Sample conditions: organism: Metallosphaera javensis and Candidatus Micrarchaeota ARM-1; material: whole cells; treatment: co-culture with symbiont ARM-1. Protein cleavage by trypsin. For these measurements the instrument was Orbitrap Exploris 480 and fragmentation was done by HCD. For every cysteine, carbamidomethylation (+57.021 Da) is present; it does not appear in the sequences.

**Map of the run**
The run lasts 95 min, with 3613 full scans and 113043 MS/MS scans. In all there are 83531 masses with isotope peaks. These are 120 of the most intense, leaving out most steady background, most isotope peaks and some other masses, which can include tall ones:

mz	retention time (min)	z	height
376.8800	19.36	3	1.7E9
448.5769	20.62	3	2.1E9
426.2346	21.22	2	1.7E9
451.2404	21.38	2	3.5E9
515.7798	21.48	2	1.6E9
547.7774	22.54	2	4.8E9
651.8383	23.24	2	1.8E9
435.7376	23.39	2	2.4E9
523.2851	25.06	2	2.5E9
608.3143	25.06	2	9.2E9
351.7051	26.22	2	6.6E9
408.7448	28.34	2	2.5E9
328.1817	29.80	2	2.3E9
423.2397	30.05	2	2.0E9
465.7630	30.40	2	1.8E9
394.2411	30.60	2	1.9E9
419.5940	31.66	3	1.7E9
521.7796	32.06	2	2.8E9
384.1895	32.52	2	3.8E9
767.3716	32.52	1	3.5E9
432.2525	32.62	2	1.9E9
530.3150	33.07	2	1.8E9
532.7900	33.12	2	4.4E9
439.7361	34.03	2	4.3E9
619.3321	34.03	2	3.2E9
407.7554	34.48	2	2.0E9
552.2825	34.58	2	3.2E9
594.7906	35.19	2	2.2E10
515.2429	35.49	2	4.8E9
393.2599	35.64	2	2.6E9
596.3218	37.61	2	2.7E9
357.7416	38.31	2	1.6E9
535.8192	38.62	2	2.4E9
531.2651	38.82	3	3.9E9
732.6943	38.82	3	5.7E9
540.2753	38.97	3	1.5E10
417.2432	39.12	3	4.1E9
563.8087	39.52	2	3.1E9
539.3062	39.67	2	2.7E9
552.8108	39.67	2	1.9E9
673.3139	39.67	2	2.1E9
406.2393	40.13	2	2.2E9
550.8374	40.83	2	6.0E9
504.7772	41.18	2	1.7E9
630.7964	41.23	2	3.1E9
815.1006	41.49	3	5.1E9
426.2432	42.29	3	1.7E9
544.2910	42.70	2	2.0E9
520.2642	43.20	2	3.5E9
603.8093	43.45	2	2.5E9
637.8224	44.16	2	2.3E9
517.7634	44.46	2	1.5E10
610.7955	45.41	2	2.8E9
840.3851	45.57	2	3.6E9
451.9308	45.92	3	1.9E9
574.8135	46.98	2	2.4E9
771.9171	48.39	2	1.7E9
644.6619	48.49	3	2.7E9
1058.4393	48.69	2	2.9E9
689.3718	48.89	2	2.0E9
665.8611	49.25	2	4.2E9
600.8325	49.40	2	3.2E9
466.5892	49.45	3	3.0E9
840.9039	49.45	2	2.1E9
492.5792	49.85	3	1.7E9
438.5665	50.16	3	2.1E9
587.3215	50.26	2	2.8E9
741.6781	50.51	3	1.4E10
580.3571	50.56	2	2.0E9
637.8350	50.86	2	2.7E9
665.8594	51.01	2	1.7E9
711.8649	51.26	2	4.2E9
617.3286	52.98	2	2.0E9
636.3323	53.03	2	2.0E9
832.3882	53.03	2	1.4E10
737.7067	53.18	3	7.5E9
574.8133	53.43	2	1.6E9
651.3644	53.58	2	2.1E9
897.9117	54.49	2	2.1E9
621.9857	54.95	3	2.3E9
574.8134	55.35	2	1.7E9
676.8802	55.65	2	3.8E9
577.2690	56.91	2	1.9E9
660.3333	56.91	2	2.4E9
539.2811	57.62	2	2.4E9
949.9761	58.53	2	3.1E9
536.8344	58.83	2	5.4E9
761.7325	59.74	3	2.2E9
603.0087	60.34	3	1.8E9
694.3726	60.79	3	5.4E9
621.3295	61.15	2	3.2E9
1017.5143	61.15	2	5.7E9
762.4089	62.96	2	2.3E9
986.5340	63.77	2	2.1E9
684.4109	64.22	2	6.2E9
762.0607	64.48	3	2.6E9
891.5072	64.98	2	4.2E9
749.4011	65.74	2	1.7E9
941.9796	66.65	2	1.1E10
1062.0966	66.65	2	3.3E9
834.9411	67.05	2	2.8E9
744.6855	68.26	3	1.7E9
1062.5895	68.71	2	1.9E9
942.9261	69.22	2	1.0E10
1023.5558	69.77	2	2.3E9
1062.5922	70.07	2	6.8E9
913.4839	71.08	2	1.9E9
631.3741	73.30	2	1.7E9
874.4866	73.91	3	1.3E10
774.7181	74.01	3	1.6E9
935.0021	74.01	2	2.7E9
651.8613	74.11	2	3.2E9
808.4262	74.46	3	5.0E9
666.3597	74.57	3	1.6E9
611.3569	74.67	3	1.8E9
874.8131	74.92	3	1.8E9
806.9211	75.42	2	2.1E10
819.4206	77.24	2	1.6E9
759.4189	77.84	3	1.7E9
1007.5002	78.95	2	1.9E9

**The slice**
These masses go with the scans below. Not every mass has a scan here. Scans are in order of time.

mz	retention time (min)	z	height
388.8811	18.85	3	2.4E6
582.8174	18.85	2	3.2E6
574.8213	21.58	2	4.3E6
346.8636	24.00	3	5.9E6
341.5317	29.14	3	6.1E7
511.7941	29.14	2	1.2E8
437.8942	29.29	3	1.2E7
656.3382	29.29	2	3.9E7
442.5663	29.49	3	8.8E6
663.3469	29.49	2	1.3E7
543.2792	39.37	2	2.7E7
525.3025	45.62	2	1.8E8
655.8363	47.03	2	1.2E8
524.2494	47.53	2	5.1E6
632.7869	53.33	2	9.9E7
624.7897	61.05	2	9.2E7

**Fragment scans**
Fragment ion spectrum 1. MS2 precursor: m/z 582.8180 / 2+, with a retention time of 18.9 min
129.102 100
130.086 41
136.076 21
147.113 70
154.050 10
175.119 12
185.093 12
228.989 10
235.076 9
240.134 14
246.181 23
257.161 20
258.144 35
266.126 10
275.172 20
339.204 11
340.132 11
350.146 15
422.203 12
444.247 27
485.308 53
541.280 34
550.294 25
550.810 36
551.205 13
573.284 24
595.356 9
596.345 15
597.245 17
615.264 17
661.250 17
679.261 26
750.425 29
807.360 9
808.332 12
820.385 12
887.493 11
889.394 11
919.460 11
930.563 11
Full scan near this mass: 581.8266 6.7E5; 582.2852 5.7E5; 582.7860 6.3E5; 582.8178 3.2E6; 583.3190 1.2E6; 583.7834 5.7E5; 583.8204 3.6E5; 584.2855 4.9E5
Candidates:
- SM[Oxidation]NKETIVVK (90%)
Peaks accounted for: y1 at 147.11, y2 at 246.18, y8 at 930.56, b2 at 235.08, b7 at 820.39, b8 at 919.46, y1-18 at 129.10, y1-17 at 130.09

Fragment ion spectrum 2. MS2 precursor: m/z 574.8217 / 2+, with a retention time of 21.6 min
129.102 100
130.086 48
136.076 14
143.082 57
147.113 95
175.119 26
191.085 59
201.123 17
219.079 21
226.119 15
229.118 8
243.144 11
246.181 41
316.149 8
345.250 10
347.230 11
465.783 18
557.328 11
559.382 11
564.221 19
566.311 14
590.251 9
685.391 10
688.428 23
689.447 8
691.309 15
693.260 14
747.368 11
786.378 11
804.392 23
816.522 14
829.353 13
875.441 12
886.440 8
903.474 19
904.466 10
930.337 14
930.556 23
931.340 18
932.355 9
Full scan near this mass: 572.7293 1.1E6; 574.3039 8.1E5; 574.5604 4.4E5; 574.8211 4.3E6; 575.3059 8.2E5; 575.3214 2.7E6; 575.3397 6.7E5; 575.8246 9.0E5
Against scan 1, this peptide measures about 15.99 Da lighter. Recurring here: that scan's y1, y2 and y8. Shifted by that mass: that scan's b2 to 219.08, b7 to 804.39, b8 to 903.47.
Candidates:
- SMNKETIVVK (99%)
Peaks accounted for: y1 at 147.11, y2 at 246.18, y3 at 345.25, y5 at 559.38, y6 at 688.43, y7 at 816.52, y8 at 930.56, y8^2 at 465.78, b2 at 219.08, b5 at 590.25, b6 at 691.31, b7 at 804.39, b8 at 903.47, y1-18 at 129.10, y1-17 at 130.09, b7-18 at 786.38, b8-17 at 886.44, a2 at 191.09, parent-17^2 at 566.31, int(NK) at 243.14

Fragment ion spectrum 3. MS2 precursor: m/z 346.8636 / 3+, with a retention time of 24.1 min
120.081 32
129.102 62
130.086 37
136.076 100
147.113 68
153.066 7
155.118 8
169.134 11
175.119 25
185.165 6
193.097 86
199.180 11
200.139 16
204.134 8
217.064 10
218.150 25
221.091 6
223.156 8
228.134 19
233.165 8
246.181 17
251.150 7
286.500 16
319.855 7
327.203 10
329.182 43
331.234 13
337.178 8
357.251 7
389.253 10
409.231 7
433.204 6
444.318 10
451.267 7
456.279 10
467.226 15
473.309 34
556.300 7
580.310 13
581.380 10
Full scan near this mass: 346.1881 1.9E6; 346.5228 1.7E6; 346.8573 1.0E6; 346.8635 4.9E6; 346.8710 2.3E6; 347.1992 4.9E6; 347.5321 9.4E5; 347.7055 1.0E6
Candidates:
- M[Oxidation]NPVHILAK (99%)
Peaks accounted for: y1 at 147.11, y2 at 218.15, y3 at 331.23, y4 at 444.32, y5 at 581.38, y7^2 at 389.25, y1-18 at 129.10, y1-17 at 130.09, y2-18 at 200.14

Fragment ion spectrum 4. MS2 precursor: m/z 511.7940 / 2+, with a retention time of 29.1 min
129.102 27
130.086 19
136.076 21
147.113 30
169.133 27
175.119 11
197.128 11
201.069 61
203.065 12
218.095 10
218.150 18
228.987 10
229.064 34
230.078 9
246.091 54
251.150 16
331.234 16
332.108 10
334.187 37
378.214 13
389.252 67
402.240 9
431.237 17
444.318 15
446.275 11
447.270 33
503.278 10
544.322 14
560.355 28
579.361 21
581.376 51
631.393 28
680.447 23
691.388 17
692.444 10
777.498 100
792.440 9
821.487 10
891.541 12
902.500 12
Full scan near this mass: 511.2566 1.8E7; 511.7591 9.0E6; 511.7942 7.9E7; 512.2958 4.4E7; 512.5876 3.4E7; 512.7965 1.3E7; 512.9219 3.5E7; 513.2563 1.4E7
Relative to scan 3, this peptide measures about 16.00 Da lighter. Shared peaks include that scan's y1, y2, y3, y4, y5 and y7^2.
Candidates:
- MNPVHILAK (99%)
Peaks accounted for: y1 at 147.11, y2 at 218.15, y3 at 331.23, y4 at 444.32, y5 at 581.38, y6 at 680.45, y7 at 777.50, y7^2 at 389.25, y8 at 891.54, y8^2 at 446.28, b2 at 246.09, y1-18 at 129.10, y1-17 at 130.09, b2-17 at 229.06, a2 at 218.10, parent-17^2 at 503.28, int(PV-28) at 169.13, int(PV) at 197.13, int(HI) at 251.15, int(PVH) at 334.19, int(PVHI) at 447.27, int(PVHIL) at 560.36, int(PVHILA) at 631.39

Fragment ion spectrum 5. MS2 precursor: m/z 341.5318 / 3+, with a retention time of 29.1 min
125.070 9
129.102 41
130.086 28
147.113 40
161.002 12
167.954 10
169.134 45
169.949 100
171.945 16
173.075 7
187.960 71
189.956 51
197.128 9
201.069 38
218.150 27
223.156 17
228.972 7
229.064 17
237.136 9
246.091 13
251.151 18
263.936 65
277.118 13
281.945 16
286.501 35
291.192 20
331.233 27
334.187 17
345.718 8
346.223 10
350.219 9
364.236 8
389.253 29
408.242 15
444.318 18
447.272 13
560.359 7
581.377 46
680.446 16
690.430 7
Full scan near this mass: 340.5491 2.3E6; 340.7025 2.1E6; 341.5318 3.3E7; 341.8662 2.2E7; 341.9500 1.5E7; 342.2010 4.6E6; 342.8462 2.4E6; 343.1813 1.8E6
The same neutral mass as scan 4, at another charge and at about the same time. Shared peaks include that scan's b2, y1, y2, y3, y4, y5, y6 and y7^2.
Candidates:
- MNPVHILAK (99%)
Peaks accounted for: y1 at 147.11, y2 at 218.15, y3 at 331.23, y4 at 444.32, y5 at 581.38, y5^2 at 291.19, y6 at 680.45, y7^2 at 389.25, b2 at 246.09, y1-18 at 129.10, y1-17 at 130.09, b2-17 at 229.06, int(PVH) at 334.19, int(VHI) at 350.22, int(HIL) at 364.24, int(PVHI) at 447.27, int(PVHIL) at 560.36

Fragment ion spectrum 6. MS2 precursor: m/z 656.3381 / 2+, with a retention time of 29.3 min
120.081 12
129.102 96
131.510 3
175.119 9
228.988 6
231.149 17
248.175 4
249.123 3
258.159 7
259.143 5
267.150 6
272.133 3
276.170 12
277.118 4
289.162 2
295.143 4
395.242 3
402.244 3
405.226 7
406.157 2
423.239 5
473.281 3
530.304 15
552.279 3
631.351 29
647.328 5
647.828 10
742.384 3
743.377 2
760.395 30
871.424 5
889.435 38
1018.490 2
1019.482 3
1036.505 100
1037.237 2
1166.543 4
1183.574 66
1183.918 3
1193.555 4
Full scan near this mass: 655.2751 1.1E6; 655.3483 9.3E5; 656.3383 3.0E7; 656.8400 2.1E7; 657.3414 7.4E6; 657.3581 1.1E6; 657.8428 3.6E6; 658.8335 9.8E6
Candidates:
- KFFEETGAINR (99%)
Peaks accounted for: y1 at 175.12, y2 at 289.16, y3 at 402.24, y4 at 473.28, y5 at 530.30, y6 at 631.35, y7 at 760.40, y8 at 889.44, y9 at 1036.51, y10 at 1183.57, b2 at 276.17, b3 at 423.24, b4 at 552.28, y2-17 at 272.13, y7-18 at 742.38, y8-18 at 871.42, y9-18 at 1018.49, y9-17 at 1019.48, y10-17 at 1166.54, b2-18 at 258.16, b2-17 at 259.14, b3-18 at 405.23, a2 at 248.18, a3 at 395.24, parent-18^2 at 647.33, parent-17^2 at 647.83, int(FE-28) at 249.12, int(FF-28) at 267.15, int(FE) at 277.12, int(FF) at 295.14, int(FEE) at 406.16, imm F at 120.08

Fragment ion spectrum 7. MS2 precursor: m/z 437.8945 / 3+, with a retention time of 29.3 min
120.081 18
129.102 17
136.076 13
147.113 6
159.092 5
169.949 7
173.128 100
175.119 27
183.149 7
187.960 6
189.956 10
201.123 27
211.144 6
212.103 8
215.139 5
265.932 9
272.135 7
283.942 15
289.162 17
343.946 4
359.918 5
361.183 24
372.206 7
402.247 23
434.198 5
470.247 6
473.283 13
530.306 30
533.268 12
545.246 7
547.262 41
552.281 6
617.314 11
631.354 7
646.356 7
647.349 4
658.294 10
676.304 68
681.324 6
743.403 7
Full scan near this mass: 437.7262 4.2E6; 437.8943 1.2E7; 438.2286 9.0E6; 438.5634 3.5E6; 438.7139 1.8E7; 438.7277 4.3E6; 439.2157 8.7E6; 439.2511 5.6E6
The same neutral mass as scan 6, at another charge and at about the same time. Shared peaks include scan 6's b4, y1, y2, y3, y4, y5 and y6.
Candidates:
- KFFEETGAINR (99%)
Peaks accounted for: y1 at 175.12, y2 at 289.16, y3 at 402.25, y4 at 473.28, y5 at 530.31, y6 at 631.35, b4 at 552.28, b5 at 681.32, y2-17 at 272.14, imm F at 120.08

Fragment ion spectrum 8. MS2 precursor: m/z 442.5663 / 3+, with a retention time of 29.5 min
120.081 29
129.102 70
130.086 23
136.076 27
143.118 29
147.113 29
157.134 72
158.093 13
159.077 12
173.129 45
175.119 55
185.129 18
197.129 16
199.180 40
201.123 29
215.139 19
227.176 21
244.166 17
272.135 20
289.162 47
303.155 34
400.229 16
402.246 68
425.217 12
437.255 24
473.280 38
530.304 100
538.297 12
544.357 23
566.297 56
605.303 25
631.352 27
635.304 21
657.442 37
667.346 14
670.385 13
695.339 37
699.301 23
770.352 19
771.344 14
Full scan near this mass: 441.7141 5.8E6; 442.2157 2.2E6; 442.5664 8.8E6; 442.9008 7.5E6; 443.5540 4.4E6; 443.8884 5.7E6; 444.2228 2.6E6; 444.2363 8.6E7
Against scan 7, this peptide measures about 14.02 Da heavier. Shared peaks include that scan's y1, y2, y3, y4, y5 and y6. Shifted by that mass: that scan's b4 to 566.30, b5 to 695.34.
Candidates:
- K[Methyl]FFEETGAINR (65%)
- KFFE[Methyl]ETGAINR (15%)
- something unlisted (20%)
Peaks accounted for under the best match: y1 at 175.12, y2 at 289.16, y3 at 402.25, y4 at 473.28, y5 at 530.30, y6 at 631.35, b3 at 437.26, b4 at 566.30, b5 at 695.34, y1-17 at 158.09, y2-17 at 272.14, a5 at 667.35, int(AI-28) at 157.13, int(TG) at 159.08, int(AI) at 185.13, imm F at 120.08

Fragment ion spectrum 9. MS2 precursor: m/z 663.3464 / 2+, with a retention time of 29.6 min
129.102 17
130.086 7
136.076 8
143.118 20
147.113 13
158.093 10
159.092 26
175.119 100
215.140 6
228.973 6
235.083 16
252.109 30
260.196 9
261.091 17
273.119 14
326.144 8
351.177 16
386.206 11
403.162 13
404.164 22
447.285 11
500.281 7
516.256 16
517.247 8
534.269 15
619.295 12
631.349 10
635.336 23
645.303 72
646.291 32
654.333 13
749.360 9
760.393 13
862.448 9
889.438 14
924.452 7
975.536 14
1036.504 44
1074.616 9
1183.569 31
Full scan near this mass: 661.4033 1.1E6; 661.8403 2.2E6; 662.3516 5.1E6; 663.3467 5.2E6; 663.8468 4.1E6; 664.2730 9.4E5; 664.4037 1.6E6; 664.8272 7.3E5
Compared with scan 6, this peptide measures about 14.02 Da heavier. Shared peaks include that scan's y1, y6, y7, y8, y9 and y10.
Candidates:
- K[Methyl]FFEETGAINR (90%)
Peaks accounted for: y1 at 175.12, y6 at 631.35, y7 at 760.39, y8 at 889.44, y9 at 1036.50, y10 at 1183.57, b8 at 924.45, y1-17 at 158.09, parent-18^2 at 654.33

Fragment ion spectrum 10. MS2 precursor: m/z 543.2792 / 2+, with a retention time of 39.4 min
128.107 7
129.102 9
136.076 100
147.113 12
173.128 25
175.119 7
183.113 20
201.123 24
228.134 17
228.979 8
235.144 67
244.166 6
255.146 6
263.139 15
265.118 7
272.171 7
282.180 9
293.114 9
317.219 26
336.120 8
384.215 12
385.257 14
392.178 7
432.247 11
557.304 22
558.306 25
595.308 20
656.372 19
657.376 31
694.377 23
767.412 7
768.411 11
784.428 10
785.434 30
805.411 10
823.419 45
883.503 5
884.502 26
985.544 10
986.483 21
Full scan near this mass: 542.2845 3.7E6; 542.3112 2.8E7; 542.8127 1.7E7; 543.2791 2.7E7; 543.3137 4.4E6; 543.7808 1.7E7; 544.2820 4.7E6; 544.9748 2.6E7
Candidates:
- VYEVYDGLK (99%)
Peaks accounted for: y1 at 147.11, y3 at 317.22, y4 at 432.25, y5 at 595.31, y6 at 694.38, y7 at 823.42, y8 at 986.48, b2 at 263.14, b3 at 392.18, y1-18 at 129.10, y7-18 at 805.41, a2 at 235.14, int(YE-28) at 265.12, int(YE) at 293.11, int(YDG) at 336.12, imm Y at 136.08
Probable second peptide in the scan: VTVQVGDLPR [z=2] - y1 at 175.12, b2 at 201.12, y2 at 272.17, y3 at 385.26, y5 at 557.30, y6 at 656.37, y7 at 784.43, y8 at 883.50

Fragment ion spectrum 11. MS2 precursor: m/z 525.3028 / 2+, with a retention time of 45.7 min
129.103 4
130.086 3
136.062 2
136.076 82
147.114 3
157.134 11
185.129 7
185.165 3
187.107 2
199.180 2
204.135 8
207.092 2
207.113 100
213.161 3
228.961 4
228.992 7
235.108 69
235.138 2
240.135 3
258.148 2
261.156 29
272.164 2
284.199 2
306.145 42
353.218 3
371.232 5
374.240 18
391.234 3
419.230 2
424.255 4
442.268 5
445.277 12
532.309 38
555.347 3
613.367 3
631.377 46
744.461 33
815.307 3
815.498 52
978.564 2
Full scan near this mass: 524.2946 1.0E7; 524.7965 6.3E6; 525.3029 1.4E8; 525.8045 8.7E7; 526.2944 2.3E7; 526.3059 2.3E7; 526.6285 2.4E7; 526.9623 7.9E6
Candidates:
- AYALVSALGGK (99%)
Peaks accounted for: y1 at 147.11, y2 at 204.14, y3 at 261.16, y4 at 374.24, y5 at 445.28, y6 at 532.31, y7 at 631.38, y8 at 744.46, y9 at 815.50, y10 at 978.56, b2 at 235.11, b3 at 306.15, b4 at 419.23, y1-18 at 129.10, y1-17 at 130.09, y2-17 at 187.11, y6-17^2 at 258.15, y7-18 at 613.37, a2 at 207.11, a4 at 391.23, int(AL-28) at 157.13, int(AL) at 185.13, int(LV-28) at 185.17, int(LV) at 213.16, int(ALV) at 284.20, int(ALVS) at 371.23, imm Y at 136.08

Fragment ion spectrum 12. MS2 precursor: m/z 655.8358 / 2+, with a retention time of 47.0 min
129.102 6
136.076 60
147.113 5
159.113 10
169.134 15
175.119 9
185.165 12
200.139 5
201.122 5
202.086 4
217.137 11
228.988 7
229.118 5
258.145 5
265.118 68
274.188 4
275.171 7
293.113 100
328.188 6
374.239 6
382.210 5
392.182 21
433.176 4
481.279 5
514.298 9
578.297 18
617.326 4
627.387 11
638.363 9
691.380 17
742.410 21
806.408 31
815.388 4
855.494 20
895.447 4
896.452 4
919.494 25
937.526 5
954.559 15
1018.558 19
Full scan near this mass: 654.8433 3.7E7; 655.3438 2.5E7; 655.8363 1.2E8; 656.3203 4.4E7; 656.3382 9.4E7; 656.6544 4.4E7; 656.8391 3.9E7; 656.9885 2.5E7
Candidates:
- YEVIDIGM[Oxidation]VQK (99%)
Peaks accounted for: y1 at 147.11, y2 at 275.17, y3 at 374.24, y5 at 578.30, y6 at 691.38, y7 at 806.41, y8 at 919.49, y9 at 1018.56, b2 at 293.11, b3 at 392.18, y1-18 at 129.10, y2-17 at 258.15, y5-64 at 514.30, y6-64 at 627.39, y7-64 at 742.41, y8-64 at 855.49, y9-64 at 954.56, a2 at 265.12, int(EV-28) at 201.12, int(EV) at 229.12, int(VID) at 328.19, int(DIGM[Oxidation]) at 433.18, imm Y at 136.08

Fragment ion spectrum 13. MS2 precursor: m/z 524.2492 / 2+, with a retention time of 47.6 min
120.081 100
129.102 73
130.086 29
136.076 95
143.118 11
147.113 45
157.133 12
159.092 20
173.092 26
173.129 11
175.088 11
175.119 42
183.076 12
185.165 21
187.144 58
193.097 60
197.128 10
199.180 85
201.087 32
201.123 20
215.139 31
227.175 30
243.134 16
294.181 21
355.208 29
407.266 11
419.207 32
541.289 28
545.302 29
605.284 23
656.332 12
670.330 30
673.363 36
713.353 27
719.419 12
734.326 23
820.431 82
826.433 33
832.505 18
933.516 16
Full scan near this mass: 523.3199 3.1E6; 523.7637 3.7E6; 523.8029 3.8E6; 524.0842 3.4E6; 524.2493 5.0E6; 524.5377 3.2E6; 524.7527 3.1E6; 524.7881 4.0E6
Candidates:
- EAIEWPM[Oxidation]R (99%)
Peaks accounted for: y1 at 175.12, y3 at 419.21, y4 at 605.28, y5 at 734.33, b2 at 201.09, y3-64 at 355.21, y4-64 at 541.29, y5-64 at 670.33, b2-18 at 183.08, a2 at 173.09, imm W at 159.09

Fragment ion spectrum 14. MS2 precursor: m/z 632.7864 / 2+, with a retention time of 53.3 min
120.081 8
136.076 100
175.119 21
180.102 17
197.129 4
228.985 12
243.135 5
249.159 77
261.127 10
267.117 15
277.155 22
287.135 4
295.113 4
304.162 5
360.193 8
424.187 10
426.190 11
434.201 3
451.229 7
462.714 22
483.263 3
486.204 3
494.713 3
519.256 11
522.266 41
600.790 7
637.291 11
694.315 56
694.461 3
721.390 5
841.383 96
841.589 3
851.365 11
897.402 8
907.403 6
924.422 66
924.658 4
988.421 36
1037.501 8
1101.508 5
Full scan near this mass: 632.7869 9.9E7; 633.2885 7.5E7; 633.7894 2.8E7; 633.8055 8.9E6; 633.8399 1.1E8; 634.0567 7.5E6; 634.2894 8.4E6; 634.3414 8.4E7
Candidates:
- YLM[Oxidation]FGDAFER (99%)
Peaks accounted for: y1 at 175.12, y2 at 304.16, y3 at 451.23, y4 at 522.27, y5 at 637.29, y6 at 694.32, y7 at 841.38, y8 at 988.42, y8^2 at 494.71, y9 at 1101.51, b2 at 277.16, b3 at 424.19, y2-17 at 287.14, y3-17 at 434.20, y8-64 at 924.42, y8-64^2 at 462.71, y8-17^2 at 486.20, y9-64 at 1037.50, b3-64 at 360.19, a2 at 249.16, parent-64^2 at 600.79, int(LM[Oxidation]) at 261.13, int(M[Oxidation]F-28) at 267.12, int(M[Oxidation]F) at 295.11, imm F at 120.08, imm Y at 136.08

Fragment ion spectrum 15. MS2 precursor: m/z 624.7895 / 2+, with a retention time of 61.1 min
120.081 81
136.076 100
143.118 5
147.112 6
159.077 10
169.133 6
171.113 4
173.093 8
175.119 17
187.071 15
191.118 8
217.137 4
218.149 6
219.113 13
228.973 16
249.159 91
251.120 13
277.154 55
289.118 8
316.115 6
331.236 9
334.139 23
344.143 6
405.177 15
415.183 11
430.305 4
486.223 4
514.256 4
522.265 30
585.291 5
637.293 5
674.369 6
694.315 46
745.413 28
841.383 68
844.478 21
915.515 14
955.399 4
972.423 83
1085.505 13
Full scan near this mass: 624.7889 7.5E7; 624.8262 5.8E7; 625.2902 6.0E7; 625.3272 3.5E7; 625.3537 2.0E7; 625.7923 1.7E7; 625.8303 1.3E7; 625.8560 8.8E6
Compared with scan 14, the neutral mass is about 15.99 Da lighter. Recurring here: scan 14's b2, y1, y4, y5, y6 and y7. Shifted by that mass: scan 14's y8 to 972.42, y9 to 1085.51.
Candidates:
- YLMFGDAFER (99%)
Peaks accounted for: y1 at 175.12, y4 at 522.27, y5 at 637.29, y6 at 694.32, y7 at 841.38, y8 at 972.42, y9 at 1085.51, b2 at 277.15, y8-17 at 955.40, a2 at 249.16, int(DA-28) at 159.08, int(DA) at 187.07, int(AF-28) at 191.12, int(AF) at 219.11, int(DAF) at 334.14, imm F at 120.08, imm Y at 136.08

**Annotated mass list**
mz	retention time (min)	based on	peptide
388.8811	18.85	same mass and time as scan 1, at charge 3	SM[Oxidation]NKETIVVK
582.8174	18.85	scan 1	SM[Oxidation]NKETIVVK
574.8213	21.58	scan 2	SMNKETIVVK
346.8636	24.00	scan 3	M[Oxidation]NPVHILAK
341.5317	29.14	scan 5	MNPVHILAK
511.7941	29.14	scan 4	MNPVHILAK
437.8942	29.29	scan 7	KFFEETGAINR
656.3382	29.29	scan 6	KFFEETGAINR
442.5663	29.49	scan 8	K[Methyl]FFEETGAINR (uncertain)
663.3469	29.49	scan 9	K[Methyl]FFEETGAINR
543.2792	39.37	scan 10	VYEVYDGLK
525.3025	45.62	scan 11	AYALVSALGGK
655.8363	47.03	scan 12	YEVIDIGM[Oxidation]VQK
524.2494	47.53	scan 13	EAIEWPM[Oxidation]R
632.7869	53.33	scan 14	YLM[Oxidation]FGDAFER
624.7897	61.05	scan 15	YLMFGDAFER